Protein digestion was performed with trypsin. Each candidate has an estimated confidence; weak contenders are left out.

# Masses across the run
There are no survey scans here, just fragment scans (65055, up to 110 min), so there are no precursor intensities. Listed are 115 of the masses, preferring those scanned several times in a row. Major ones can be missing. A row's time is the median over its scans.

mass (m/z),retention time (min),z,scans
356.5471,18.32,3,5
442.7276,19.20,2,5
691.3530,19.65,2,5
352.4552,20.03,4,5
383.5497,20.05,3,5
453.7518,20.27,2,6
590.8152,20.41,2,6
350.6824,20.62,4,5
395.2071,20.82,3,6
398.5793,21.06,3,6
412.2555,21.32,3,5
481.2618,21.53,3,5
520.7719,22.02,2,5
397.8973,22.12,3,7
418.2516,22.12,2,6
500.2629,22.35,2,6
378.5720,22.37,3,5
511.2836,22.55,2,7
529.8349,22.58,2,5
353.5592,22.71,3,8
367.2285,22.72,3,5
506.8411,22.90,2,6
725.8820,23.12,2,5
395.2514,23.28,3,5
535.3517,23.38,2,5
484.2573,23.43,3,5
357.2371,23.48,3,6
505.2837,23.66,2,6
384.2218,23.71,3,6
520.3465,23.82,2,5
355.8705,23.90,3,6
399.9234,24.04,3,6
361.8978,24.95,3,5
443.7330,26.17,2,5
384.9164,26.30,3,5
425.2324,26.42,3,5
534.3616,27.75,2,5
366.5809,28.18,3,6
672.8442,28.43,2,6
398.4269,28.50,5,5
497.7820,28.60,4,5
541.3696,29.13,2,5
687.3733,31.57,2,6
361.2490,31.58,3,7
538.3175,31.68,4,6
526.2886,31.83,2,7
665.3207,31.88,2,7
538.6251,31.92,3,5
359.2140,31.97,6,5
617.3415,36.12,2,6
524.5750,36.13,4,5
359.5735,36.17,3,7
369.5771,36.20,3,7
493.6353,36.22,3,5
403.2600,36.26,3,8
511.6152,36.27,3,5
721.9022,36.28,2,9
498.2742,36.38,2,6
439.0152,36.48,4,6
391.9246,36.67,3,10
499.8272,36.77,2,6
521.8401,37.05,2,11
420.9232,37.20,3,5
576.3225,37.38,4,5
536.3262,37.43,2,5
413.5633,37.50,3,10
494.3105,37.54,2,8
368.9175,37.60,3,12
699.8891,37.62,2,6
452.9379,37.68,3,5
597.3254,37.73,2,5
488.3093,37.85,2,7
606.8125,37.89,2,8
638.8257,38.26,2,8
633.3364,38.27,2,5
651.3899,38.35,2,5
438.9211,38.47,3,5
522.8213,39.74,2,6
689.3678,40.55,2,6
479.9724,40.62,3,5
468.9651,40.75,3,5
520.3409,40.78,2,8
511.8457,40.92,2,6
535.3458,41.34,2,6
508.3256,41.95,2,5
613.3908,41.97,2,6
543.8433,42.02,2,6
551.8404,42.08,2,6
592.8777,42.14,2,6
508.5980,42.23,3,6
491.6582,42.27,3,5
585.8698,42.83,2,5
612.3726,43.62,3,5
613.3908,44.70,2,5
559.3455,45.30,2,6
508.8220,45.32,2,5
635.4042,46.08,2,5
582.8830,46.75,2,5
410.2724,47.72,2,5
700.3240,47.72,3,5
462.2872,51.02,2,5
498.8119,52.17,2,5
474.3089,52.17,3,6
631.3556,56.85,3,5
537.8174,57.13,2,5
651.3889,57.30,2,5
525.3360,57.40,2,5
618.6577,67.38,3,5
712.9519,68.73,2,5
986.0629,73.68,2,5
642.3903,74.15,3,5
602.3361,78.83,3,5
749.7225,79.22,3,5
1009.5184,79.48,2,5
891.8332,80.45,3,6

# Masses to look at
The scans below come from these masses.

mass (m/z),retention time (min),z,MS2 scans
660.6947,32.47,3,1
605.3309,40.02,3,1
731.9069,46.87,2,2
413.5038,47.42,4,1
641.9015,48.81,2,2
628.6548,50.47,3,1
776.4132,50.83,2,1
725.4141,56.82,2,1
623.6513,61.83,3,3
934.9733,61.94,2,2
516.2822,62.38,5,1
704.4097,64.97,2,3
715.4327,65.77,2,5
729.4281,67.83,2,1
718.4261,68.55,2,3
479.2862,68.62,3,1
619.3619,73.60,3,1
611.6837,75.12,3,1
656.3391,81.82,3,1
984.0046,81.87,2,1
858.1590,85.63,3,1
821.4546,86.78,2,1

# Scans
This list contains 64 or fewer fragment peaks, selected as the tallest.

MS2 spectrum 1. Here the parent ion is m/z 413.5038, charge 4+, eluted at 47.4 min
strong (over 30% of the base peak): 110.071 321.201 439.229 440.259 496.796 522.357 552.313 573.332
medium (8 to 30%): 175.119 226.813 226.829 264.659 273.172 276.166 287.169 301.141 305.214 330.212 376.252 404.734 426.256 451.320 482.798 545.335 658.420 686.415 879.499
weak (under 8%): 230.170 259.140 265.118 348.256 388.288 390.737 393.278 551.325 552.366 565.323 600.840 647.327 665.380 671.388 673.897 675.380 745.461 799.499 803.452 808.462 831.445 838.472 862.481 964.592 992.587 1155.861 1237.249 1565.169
Suggested sequence: [TMTpro]-RFAEAIHAK[TMTpro]
Posterior probability: 99%
Explained peaks: 110.071 is H immonium, 305.214 is intact tag, 330.212 is y_3++, 404.734 is b_4++, 440.259 is b_5++, 451.320 is y_1, 496.796 is b_6++, 522.357 is y_2, 565.323 is b_7++, 600.840 is b_8++, 808.462 is b_4, 862.481 is b_5-NH3, 879.499 is b_5, 964.592 is a_6, 992.587 is b_6

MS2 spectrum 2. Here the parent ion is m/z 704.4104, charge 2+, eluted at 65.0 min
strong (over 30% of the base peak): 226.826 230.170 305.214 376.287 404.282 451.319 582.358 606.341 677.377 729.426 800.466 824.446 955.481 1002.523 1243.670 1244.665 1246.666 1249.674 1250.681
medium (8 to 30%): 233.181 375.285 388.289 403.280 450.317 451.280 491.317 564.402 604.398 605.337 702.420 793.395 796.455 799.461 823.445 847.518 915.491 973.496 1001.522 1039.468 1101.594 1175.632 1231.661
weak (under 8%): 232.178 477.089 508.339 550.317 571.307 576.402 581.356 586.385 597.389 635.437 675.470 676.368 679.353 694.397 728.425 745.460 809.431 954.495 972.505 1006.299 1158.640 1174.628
Suggested sequence: [TMTpro]-VSDAFMK[TMTpro] as its M+2 isotope
Posterior probability: 90%
Explained peaks: 305.214 is intact tag, 376.287 is a_1, 404.282 is b_1, 451.319 is y_1, 491.317 is b_2, 582.358 is y_2, 606.341 is b_3, 677.377 is b_4, 694.397 is prec-H2O++, 729.426 is y_3, 796.455 is a_5, 800.466 is y_4, 824.446 is b_5, 915.491 is y_5, 955.481 is b_6, 1002.523 is y_6

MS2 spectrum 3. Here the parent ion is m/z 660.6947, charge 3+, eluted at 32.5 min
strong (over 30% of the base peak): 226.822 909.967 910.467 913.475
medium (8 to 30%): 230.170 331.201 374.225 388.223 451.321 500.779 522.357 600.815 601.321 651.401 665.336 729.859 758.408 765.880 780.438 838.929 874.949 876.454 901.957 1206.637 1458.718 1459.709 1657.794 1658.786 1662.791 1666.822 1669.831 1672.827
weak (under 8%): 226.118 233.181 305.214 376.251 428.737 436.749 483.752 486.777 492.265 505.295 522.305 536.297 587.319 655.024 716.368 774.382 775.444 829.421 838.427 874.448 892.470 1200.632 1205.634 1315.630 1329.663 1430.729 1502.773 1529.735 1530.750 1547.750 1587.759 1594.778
Suggested sequence: [TMTpro]-AERNPQAEEEAK[TMTpro]
Posterior probability: 99%
Explained peaks: 305.214 is intact tag, 331.201 is b_3++, 376.251 is b_1, 388.223 is b_4++, 436.749 is b_5++, 451.321 is y_1, 492.265 is b_6-NH3++, 500.779 is b_6++, 505.295 is b_2, 522.357 is y_2, 536.297 is b_7++, 600.815 is b_8++, 601.321 is b_8++ 13C, 651.401 is y_3, 655.024 is prec-NH3+++, 665.336 is b_9++, 729.859 is b_10++, 758.408 is b_4-NH3, 775.444 is b_4, 780.438 is y_4, 892.470 is y_5-NH3, 1200.632 is b_8, 1205.634 is y_8, 1206.637 is y_8 13C, 1329.663 is b_9, 1458.718 is b_10, 1529.735 is b_11, 1530.750 is b_11 13C

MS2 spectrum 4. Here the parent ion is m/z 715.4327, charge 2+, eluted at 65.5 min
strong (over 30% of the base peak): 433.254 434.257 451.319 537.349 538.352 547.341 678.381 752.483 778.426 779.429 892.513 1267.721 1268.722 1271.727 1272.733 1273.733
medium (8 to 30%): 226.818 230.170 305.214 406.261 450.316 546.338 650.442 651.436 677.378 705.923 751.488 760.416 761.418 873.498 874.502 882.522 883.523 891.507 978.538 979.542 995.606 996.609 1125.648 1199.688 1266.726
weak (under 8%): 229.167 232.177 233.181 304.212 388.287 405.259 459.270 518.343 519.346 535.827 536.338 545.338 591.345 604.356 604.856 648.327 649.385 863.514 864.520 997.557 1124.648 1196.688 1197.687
Suggested sequence: [TMTpro]-ELMTISK[TMTpro]
Posterior probability: 99%
Explained peaks: 305.214 is intact tag, 406.261 is a_1, 434.257 is b_1, 451.319 is y_1, 519.346 is a_2, 538.352 is y_2, 547.341 is b_2, 651.436 is y_3, 678.381 is b_3, 752.483 is y_4, 761.418 is b_4-H2O, 779.429 is b_4, 864.520 is a_5, 874.502 is b_5-H2O, 883.523 is y_5, 892.513 is b_5, 979.542 is b_6, 996.609 is y_6

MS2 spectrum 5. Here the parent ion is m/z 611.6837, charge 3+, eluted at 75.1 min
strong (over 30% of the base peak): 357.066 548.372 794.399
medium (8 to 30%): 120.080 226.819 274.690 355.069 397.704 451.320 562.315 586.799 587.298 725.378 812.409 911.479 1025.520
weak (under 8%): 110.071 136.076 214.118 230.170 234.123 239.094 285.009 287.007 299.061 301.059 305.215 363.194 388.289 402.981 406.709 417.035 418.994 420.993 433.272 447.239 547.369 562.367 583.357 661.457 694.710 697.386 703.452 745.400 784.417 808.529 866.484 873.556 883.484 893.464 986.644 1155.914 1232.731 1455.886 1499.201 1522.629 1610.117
Suggested sequence: [TMTpro]-GAEYSVNFLPK[TMTpro]
Posterior probability: 99%
Explained peaks: 120.080 is F immonium, 136.076 is Y immonium, 214.118 is internal VN, 274.690 is y_2++, 305.215 is intact tag, 433.272 is b_2, 451.320 is y_1, 548.372 is y_2, 562.315 is b_3, 661.457 is y_3, 697.386 is a_4, 725.378 is b_4, 784.417 is a_5, 794.399 is b_5-H2O, 808.529 is y_4, 812.409 is b_5, 883.484 is a_6, 893.464 is b_6-H2O, 911.479 is b_6, 1025.520 is b_7

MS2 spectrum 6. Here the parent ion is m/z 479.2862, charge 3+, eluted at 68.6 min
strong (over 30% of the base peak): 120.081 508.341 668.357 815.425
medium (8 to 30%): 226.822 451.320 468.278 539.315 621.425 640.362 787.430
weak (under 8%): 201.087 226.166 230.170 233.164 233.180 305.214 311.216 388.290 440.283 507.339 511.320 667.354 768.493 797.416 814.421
Suggested sequence: [TMTpro]-YAEFIGK[TMTpro]
Posterior probability: 98%
Explained peaks: 120.081 is F immonium, 201.087 is internal AE, 226.166 is y_1++, 305.214 is intact tag, 311.216 is y_3++, 440.283 is a_1, 451.320 is y_1, 468.278 is b_1, 508.341 is y_2, 511.320 is a_2, 539.315 is b_2, 621.425 is y_3, 640.362 is a_3, 668.357 is b_3, 768.493 is y_4, 787.430 is a_4, 797.416 is b_4-H2O, 815.425 is b_4

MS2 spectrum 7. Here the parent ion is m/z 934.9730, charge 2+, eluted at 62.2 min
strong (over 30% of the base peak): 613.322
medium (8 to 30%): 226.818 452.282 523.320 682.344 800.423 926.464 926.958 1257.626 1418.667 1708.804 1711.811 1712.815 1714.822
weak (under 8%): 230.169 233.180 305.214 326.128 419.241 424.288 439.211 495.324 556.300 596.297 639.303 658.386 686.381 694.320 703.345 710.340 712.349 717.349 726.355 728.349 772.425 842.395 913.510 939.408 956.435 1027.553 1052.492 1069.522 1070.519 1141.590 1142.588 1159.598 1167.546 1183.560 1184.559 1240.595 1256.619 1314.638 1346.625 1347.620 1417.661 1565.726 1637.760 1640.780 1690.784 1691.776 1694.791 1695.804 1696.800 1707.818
Suggested sequence: [TMTpro]-FAYNINNN[Deamidated]GHMLR
Posterior probability: 99%
Explained peaks: 305.214 is intact tag, 326.128 is internal GHM, 419.241 is y_3, 424.288 is a_1, 439.211 is internal GHML, 452.282 is b_1, 495.324 is a_2, 523.320 is b_2, 556.300 is y_4, 596.297 is y_5-NH3, 613.322 is y_5, 658.386 is a_3, 686.381 is b_3, 728.349 is y_6, 772.425 is a_4, 800.423 is b_4, 842.395 is y_7, 913.510 is b_5, 926.464 is prec-NH3++, 926.958 is prec-NH3++ 13C, 939.408 is y_8-NH3, 956.435 is y_8, 1027.553 is b_6, 1052.492 is y_9-NH3, 1069.522 is y_9, 1141.590 is b_7, 1183.560 is y_10, 1184.559 is y_10 13C, 1256.619 is b_8, 1346.625 is y_11, 1417.661 is y_12

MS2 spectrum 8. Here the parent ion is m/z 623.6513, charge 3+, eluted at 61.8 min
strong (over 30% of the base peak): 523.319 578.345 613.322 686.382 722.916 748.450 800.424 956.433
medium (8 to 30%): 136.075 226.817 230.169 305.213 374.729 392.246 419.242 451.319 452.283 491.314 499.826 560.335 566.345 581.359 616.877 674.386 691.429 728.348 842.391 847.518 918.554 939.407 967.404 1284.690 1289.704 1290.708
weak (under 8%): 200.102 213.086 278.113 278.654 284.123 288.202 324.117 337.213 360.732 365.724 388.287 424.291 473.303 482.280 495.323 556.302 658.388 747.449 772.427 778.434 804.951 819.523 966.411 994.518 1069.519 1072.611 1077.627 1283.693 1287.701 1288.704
Same neutral mass as scan 7, at another charge and at about the same time. Recurring here: scan 7's b_4, y_3, y_4, y_5, y_6, y_7, y_8 and y_9.
Suggested sequence: [TMTpro]-FAYNINNN[Deamidated]GHMLR
Posterior probability: 99%
Explained peaks: 136.075 is Y immonium, 278.654 is y_4++, 288.202 is y_2, 305.213 is intact tag, 419.242 is y_3, 424.291 is a_1, 452.283 is b_1, 495.323 is a_2, 523.319 is b_2, 556.302 is y_4, 613.322 is y_5, 658.388 is a_3, 686.382 is b_3, 728.348 is y_6, 772.427 is a_4, 800.424 is b_4, 842.391 is y_7, 939.407 is y_8-NH3, 956.433 is y_8, 1069.519 is y_9

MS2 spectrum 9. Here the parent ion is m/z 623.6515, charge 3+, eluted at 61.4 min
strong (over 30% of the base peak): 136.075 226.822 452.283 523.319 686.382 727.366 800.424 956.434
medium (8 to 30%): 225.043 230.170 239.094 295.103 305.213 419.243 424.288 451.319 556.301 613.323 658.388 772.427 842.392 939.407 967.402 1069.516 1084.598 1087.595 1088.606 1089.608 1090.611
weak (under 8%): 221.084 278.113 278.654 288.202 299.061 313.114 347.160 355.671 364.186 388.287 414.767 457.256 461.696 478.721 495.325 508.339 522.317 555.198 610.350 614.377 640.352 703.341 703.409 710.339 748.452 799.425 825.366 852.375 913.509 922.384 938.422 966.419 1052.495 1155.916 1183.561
Same precursor as scan 8 and at about the same time. A modification may sit on another residue here, which would move the fragments between the two sites. The peaks in common include scan 8's y_2, y_3, y_4, y_4++, y_5, y_7, y_8 and y_9.
Suggested sequence: [TMTpro]-FAYNINN[Deamidated]NGHMLR
Posterior probability: 99%
Explained peaks: 136.075 is Y immonium, 278.113 is internal YN, 278.654 is y_4++, 288.202 is y_2, 305.213 is intact tag, 355.671 is y_6-NH3++, 364.186 is y_6++, 419.243 is y_3, 424.288 is a_1, 452.283 is b_1, 478.721 is y_8++, 495.325 is a_2, 523.319 is b_2, 556.301 is y_4, 613.323 is y_5, 658.388 is a_3, 686.382 is b_3, 710.339 is y_6-NH3, 727.366 is y_6, 772.427 is a_4, 800.424 is b_4, 825.366 is y_7-NH3, 842.392 is y_7, 913.509 is b_5, 939.407 is y_8-NH3, 956.434 is y_8, 1052.495 is y_9-NH3, 1069.516 is y_9, 1183.561 is y_10

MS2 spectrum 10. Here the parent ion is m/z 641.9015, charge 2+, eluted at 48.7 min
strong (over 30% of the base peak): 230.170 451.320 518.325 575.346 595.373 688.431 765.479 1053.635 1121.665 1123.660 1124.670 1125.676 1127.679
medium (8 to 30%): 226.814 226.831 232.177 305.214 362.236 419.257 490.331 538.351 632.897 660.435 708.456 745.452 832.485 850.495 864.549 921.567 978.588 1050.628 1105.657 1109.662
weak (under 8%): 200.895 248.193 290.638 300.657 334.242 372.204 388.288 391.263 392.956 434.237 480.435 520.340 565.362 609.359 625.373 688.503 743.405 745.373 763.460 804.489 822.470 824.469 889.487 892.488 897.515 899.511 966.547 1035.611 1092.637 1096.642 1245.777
Suggested sequence: [TMTpro]-GGVGLGSK[TMTpro]
Posterior probability: 99%
Explained peaks: 305.214 is intact tag, 334.242 is a_1, 362.236 is b_1, 391.263 is a_2, 419.257 is b_2, 451.320 is y_1, 490.331 is a_3, 518.325 is b_3, 520.340 is y_2-H2O, 538.351 is y_2, 575.346 is b_4, 595.373 is y_3, 632.897 is prec-H2O++, 660.435 is a_5, 688.431 is b_5, 708.456 is y_4, 745.452 is b_6, 765.479 is y_5, 804.489 is a_7, 832.485 is b_7, 864.549 is y_6, 921.567 is y_7

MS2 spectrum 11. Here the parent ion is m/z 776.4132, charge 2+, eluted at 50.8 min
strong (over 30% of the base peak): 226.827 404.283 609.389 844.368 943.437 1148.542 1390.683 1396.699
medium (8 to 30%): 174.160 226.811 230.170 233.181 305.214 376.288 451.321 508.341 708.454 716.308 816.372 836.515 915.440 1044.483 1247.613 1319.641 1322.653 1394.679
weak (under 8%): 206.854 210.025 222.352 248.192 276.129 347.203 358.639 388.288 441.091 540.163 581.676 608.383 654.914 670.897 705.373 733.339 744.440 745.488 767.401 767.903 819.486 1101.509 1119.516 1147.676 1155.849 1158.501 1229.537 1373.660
Suggested sequence: no peptide assigned

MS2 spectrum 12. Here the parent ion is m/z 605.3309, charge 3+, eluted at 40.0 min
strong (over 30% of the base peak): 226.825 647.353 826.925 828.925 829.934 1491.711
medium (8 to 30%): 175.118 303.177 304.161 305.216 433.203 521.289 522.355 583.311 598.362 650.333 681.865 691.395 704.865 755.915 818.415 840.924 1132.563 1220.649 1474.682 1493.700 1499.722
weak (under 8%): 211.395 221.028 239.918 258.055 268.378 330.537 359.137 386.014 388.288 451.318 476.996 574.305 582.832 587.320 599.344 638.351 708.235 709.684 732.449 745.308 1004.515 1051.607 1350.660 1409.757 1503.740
Suggested sequence: [TMTpro]-TN[Deamidated]ELK[TMTpro]ADEER
Posterior probability: 99%
Explained peaks: 175.118 is y_1, 304.161 is y_2, 305.216 is intact tag, 433.203 is y_3, 521.289 is b_2, 582.832 is y_7++, 598.362 is b_5++, 638.351 is y_8-H2O++, 647.353 is y_8++, 650.333 is b_3, 691.395 is b_7++, 704.865 is y_9++, 755.915 is b_8++

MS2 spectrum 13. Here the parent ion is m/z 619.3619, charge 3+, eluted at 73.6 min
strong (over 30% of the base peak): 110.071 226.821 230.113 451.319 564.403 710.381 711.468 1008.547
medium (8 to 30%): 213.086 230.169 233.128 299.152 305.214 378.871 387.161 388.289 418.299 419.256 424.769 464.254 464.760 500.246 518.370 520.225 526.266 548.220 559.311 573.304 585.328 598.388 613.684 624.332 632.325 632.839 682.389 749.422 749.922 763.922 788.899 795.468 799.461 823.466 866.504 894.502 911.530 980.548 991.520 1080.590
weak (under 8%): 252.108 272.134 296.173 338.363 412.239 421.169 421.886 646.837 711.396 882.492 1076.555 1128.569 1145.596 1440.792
Suggested sequence: RDDIPLLANHFLK[TMTpro]
Posterior probability: 99%
Explained peaks: 110.071 is H immonium, 252.108 is internal NH, 272.134 is b_2, 299.152 is b_5++, 305.214 is intact tag, 387.161 is b_3, 412.239 is b_7++, 424.769 is y_4++, 451.319 is y_1, 500.246 is b_4, 564.403 is y_2, 573.304 is b_10++, 613.684 is prec-NH3+++, 646.837 is b_11++, 682.389 is a_6, 710.381 is b_6, 711.468 is y_3, 795.468 is a_7, 823.466 is b_7, 866.504 is a_8, 894.502 is b_8, 980.548 is a_9, 991.520 is b_9-NH3, 1008.547 is b_9, 1128.569 is b_10-NH3, 1145.596 is b_10

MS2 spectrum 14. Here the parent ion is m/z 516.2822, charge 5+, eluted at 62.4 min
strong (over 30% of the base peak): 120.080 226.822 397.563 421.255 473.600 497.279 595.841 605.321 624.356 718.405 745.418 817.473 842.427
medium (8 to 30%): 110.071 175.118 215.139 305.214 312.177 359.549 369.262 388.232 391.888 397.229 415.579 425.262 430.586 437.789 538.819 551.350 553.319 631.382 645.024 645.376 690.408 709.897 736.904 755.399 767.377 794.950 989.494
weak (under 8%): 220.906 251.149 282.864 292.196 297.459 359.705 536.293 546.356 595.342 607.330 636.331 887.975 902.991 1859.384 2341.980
Suggested sequence: [TMTpro]-K[TMTpro]HSDNVEAVFSMAQIHR
Posterior probability: 99%
Explained peaks: 110.071 is H immonium, 120.080 is F immonium, 175.118 is y_1, 251.149 is internal IH, 292.196 is b_2+++, 305.214 is intact tag, 312.177 is y_2, 359.549 is b_4+++, 369.262 is b_1++, 397.563 is b_5+++, 425.262 is y_3, 430.586 is b_6+++, 437.789 is b_2++, 473.600 is b_7+++, 497.279 is b_8+++, 536.293 is y_4-NH3, 538.819 is b_4++, 553.319 is y_4, 595.841 is b_5++, 607.330 is y_5-NH3, 624.356 is y_5, 645.376 is b_6++, 709.897 is b_7++, 736.904 is b_8-NH3++, 745.418 is b_8++, 755.399 is y_6, 794.950 is b_9++, 842.427 is y_7, 902.991 is b_11-H2O++, 989.494 is y_8

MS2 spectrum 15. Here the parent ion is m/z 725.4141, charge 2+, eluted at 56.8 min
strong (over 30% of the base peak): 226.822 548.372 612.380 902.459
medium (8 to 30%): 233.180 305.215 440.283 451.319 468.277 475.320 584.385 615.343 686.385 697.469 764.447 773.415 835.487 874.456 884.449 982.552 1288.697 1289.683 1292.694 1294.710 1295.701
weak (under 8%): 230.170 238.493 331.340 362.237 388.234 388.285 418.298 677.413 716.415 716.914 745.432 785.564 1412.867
Suggested sequence: [TMTpro]-YFASEPK[TMTpro]
Posterior probability: 99%
Explained peaks: 305.215 is intact tag, 440.283 is a_1, 451.319 is y_1, 468.277 is b_1, 548.372 is y_2, 615.343 is b_2, 677.413 is y_3, 686.385 is b_3, 716.415 is prec-H2O++, 716.914 is prec-H2O++ 13C, 764.447 is y_4, 773.415 is b_4, 835.487 is y_5, 874.456 is a_5, 884.449 is b_5-H2O, 902.459 is b_5, 982.552 is y_6

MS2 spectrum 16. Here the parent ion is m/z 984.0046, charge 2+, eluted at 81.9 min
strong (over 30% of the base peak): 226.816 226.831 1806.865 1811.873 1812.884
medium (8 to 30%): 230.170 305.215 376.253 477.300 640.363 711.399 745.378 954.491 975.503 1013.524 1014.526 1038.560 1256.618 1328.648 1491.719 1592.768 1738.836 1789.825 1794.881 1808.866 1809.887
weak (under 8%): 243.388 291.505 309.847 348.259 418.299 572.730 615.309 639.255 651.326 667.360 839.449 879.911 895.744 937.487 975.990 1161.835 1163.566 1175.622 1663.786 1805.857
Suggested sequence: [TMTpro]-ATYAQDQFAITFMR
Posterior probability: 99%
Explained peaks: 305.215 is intact tag, 348.259 is a_1, 376.253 is b_1, 477.300 is b_2, 640.363 is b_3, 667.360 is y_5, 711.399 is b_4, 839.449 is b_5, 954.491 is b_6, 975.503 is prec-NH3++, 1013.524 is y_8, 1014.526 is y_8 13C, 1256.618 is y_10

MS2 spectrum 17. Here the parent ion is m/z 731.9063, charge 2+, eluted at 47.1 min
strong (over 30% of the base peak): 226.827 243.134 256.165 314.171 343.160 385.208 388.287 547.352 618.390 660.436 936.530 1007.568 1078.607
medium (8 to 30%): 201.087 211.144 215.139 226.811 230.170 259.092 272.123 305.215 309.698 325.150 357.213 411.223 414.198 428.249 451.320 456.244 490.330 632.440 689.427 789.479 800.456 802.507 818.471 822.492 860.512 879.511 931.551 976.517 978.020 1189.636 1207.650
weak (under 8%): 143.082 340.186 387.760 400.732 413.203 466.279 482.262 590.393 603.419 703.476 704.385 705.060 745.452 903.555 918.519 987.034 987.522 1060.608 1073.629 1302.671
Suggested sequence: AAIEAAGGK[TMTpro]IEE
Posterior probability: 99%
Explained peaks: 143.082 is b_2, 256.165 is b_3, 259.092 is y_2-H2O, 272.123 is internal EAA, 305.215 is intact tag, 314.171 is internal AIE, 357.213 is a_4, 385.208 is b_4, 428.249 is a_5, 456.244 is b_5, 547.352 is internal GGK[TMTpro], 603.419 is internal GK[TMTpro]I, 618.390 is internal AGGK[TMTpro], 660.436 is internal GGK[TMTpro]I, 822.492 is y_4, 879.511 is y_5, 918.519 is y_6-H2O, 936.530 is y_6, 1007.568 is y_7, 1073.629 is b_9, 1078.607 is y_8, 1189.636 is y_9-H2O, 1207.650 is y_9

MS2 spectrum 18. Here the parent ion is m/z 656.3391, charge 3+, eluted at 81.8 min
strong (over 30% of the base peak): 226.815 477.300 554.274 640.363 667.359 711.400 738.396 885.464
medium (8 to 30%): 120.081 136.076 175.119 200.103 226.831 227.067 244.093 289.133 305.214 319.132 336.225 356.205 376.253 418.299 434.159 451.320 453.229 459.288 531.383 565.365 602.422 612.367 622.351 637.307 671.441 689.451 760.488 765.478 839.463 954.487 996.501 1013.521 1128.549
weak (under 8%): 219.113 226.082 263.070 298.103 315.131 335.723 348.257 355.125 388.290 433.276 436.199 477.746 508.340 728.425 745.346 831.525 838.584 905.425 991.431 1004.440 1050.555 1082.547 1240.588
Same neutral mass as scan 16, at another charge and at about the same time. Shared peaks include scan 16's b_1, b_2, b_3, b_4, b_5, b_6, y_5 and y_8.
Suggested sequence: [TMTpro]-ATYAQDQFAITFMR
Posterior probability: 99%
Explained peaks: 120.081 is F immonium, 136.076 is Y immonium, 175.119 is y_1, 200.103 is internal AQ, 219.113 is internal FA, 244.093 is internal QD, 289.133 is y_2-NH3, 305.214 is intact tag, 315.131 is internal AQD, 348.257 is a_1, 376.253 is b_1, 436.199 is y_3-NH3, 453.229 is y_3, 459.288 is b_2-H2O, 477.300 is b_2, 554.274 is y_4, 612.367 is a_3, 622.351 is b_3-H2O, 640.363 is b_3, 667.359 is y_5, 711.400 is b_4, 738.396 is y_6, 839.463 is b_5, 885.464 is y_7, 954.487 is b_6, 996.501 is y_8-NH3, 1013.521 is y_8, 1082.547 is b_7, 1128.549 is y_9

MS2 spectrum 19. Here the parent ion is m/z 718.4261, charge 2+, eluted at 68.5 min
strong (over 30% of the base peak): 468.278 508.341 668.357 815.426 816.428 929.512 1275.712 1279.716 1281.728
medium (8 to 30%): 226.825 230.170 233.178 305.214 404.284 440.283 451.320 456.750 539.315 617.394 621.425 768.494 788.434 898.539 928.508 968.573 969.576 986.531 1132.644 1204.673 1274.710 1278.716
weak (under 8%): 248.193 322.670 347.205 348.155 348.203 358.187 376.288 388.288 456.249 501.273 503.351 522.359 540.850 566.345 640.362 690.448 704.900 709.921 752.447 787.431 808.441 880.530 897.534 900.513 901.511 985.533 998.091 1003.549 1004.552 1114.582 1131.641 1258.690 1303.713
Same neutral mass as scan 6, in a different charge state and at about the same time. The peaks in common include that scan's b_1, b_2, b_3, b_4, y_1, y_2, y_3 and y_4.
Suggested sequence: [TMTpro]-YAEFIGK[TMTpro]
Posterior probability: 99%
Explained peaks: 305.214 is intact tag, 348.155 is internal AEF, 440.283 is a_1, 451.320 is y_1, 468.278 is b_1, 508.341 is y_2, 539.315 is b_2, 621.425 is y_3, 640.362 is a_3, 668.357 is b_3, 768.494 is y_4, 787.431 is a_4, 815.426 is b_4, 897.534 is y_5, 900.513 is a_5, 928.508 is b_5, 968.573 is y_6, 985.533 is b_6

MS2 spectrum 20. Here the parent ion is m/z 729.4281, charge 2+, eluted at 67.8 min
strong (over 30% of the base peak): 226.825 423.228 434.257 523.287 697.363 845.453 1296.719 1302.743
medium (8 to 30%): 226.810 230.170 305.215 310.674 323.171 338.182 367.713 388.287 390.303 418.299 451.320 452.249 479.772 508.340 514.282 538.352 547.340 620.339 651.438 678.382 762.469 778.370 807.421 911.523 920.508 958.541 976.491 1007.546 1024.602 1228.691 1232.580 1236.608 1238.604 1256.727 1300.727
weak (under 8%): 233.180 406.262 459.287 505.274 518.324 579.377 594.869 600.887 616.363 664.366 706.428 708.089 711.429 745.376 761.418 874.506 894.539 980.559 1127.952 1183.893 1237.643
Relative to scan 4, this peptide measures about 27.99 Da heavier. Shared peaks include that scan's b_1, b_2, b_3, y_1, y_2 and y_3. Shifted by that mass: scan 4's b_4 to 807.421, b_5 to 920.508, b_6 to 1007.546, y_5 to 911.523, y_6 to 1024.602.
Suggested sequence: [TMTpro]-ELMT[Formyl]ISK[TMTpro]
Posterior probability: 90%
Explained peaks: 305.215 is intact tag, 406.262 is a_1, 434.257 is b_1, 451.320 is y_1, 538.352 is y_2, 547.340 is b_2, 651.438 is y_3, 678.382 is b_3, 762.469 is y_4-H2O, 807.421 is b_4, 911.523 is y_5, 920.508 is b_5, 1007.546 is b_6, 1024.602 is y_6

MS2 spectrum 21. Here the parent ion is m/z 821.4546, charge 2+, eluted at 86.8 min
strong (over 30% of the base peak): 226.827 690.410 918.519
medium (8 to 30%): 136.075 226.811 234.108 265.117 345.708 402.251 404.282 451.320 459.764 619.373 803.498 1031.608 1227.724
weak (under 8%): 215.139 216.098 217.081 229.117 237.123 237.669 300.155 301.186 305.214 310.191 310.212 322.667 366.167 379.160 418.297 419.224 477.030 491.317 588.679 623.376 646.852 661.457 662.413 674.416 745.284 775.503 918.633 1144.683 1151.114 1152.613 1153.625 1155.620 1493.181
Suggested sequence: [TMTpro]-VSQALDILTYTN
Posterior probability: 99%
Explained peaks: 136.075 is Y immonium, 215.139 is internal LT, 216.098 is y_2-H2O, 217.081 is y_2-NH3, 229.117 is internal LD, 234.108 is y_2, 237.123 is internal TY-CO, 265.117 is internal TY, 300.155 is internal ALD, 305.214 is intact tag, 366.167 is internal TYT, 379.160 is y_3-H2O, 404.282 is b_1, 491.317 is b_2, 619.373 is b_3, 662.413 is a_4, 690.410 is b_4, 775.503 is a_5, 803.498 is b_5, 918.519 is b_6, 1031.608 is b_7, 1144.683 is b_8, 1227.724 is b_9-H2O

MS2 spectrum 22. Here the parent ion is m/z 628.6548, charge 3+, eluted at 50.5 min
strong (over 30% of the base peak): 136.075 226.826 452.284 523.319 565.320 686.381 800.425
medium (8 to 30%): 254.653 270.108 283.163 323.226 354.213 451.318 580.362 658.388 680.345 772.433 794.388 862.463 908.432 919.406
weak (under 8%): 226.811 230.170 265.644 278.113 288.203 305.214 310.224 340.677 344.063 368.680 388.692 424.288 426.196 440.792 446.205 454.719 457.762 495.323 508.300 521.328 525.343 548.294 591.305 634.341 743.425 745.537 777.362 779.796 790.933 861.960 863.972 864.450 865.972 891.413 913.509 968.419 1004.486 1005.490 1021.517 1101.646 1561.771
Against scan 9, this peptide measures about 15.01 Da heavier. Recurring here: scan 9's b_1, b_2, b_3, b_4, b_5 and y_2.
Suggested sequence: [TMTpro]-FAYNINNNGHM[Oxidation]LR
Posterior probability: 95%
Explained peaks: 136.075 is Y immonium, 278.113 is internal YN, 288.203 is y_2, 305.214 is intact tag, 424.288 is a_1, 452.284 is b_1, 495.323 is a_2, 508.300 is y_4-CH4SO, 523.319 is b_2, 565.320 is y_5-CH4SO, 658.388 is a_3, 686.381 is b_3, 772.433 is a_4, 800.425 is b_4, 913.509 is b_5

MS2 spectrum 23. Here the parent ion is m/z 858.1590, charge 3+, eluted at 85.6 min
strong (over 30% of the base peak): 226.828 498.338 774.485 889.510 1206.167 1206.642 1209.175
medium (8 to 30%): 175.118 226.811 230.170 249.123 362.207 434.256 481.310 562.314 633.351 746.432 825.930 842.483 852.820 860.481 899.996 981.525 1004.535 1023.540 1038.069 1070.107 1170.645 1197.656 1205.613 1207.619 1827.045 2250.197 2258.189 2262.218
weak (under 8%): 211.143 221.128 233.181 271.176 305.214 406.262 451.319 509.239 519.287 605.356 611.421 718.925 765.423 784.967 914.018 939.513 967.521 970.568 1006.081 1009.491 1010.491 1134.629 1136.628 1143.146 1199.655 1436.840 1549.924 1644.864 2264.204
Suggested sequence: [TMTpro]-EQAINYLK[TMTpro]DDYLPLIR
Posterior probability: 99%
Explained peaks: 175.118 is y_1, 211.143 is internal LP, 271.176 is y_2-NH3, 305.214 is intact tag, 406.262 is a_1, 434.256 is b_1, 481.310 is y_4-NH3, 498.338 is y_4, 562.314 is b_2, 605.356 is a_3, 611.421 is y_5, 633.351 is b_3, 718.925 is y_9++, 746.432 is b_4, 774.485 is y_6, 784.967 is b_8++, 842.483 is b_9++, 860.481 is b_5, 889.510 is y_7, 899.996 is b_10++, 914.018 is y_12++, 970.568 is y_13++, 981.525 is b_11++, 1004.535 is y_8, 1006.081 is y_14++, 1023.540 is b_6, 1038.069 is b_12++, 1070.107 is y_15++, 1134.629 is b_14-NH3++, 1136.628 is b_7, 1436.840 is y_9, 1549.924 is y_10, 1827.045 is y_12

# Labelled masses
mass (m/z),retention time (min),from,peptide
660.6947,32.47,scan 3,[TMTpro]-AERNPQAEEEAK[TMTpro]
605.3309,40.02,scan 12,[TMTpro]-TN[Deamidated]ELK[TMTpro]ADEER
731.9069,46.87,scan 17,AAIEAAGGK[TMTpro]IEE
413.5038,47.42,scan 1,[TMTpro]-RFAEAIHAK[TMTpro]
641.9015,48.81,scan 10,[TMTpro]-GGVGLGSK[TMTpro]
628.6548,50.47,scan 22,[TMTpro]-FAYNINNNGHM[Oxidation]LR
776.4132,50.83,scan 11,unlabelled
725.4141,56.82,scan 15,[TMTpro]-YFASEPK[TMTpro]
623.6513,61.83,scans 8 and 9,[TMTpro]-FAYNINNN[Deamidated]GHMLR
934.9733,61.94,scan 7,[TMTpro]-FAYNINNN[Deamidated]GHMLR
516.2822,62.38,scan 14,[TMTpro]-K[TMTpro]HSDNVEAVFSMAQIHR
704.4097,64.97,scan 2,[TMTpro]-VSDAFMK[TMTpro] as its M+2 isotope
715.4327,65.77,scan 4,[TMTpro]-ELMTISK[TMTpro]
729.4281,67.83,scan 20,[TMTpro]-ELMT[Formyl]ISK[TMTpro]
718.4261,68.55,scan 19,[TMTpro]-YAEFIGK[TMTpro]
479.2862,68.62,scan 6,[TMTpro]-YAEFIGK[TMTpro]
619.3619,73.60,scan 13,RDDIPLLANHFLK[TMTpro]
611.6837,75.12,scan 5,[TMTpro]-GAEYSVNFLPK[TMTpro]
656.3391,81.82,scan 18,[TMTpro]-ATYAQDQFAITFMR
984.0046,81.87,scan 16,[TMTpro]-ATYAQDQFAITFMR
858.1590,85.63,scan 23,[TMTpro]-EQAINYLK[TMTpro]DDYLPLIR
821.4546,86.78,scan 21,[TMTpro]-VSQALDILTYTN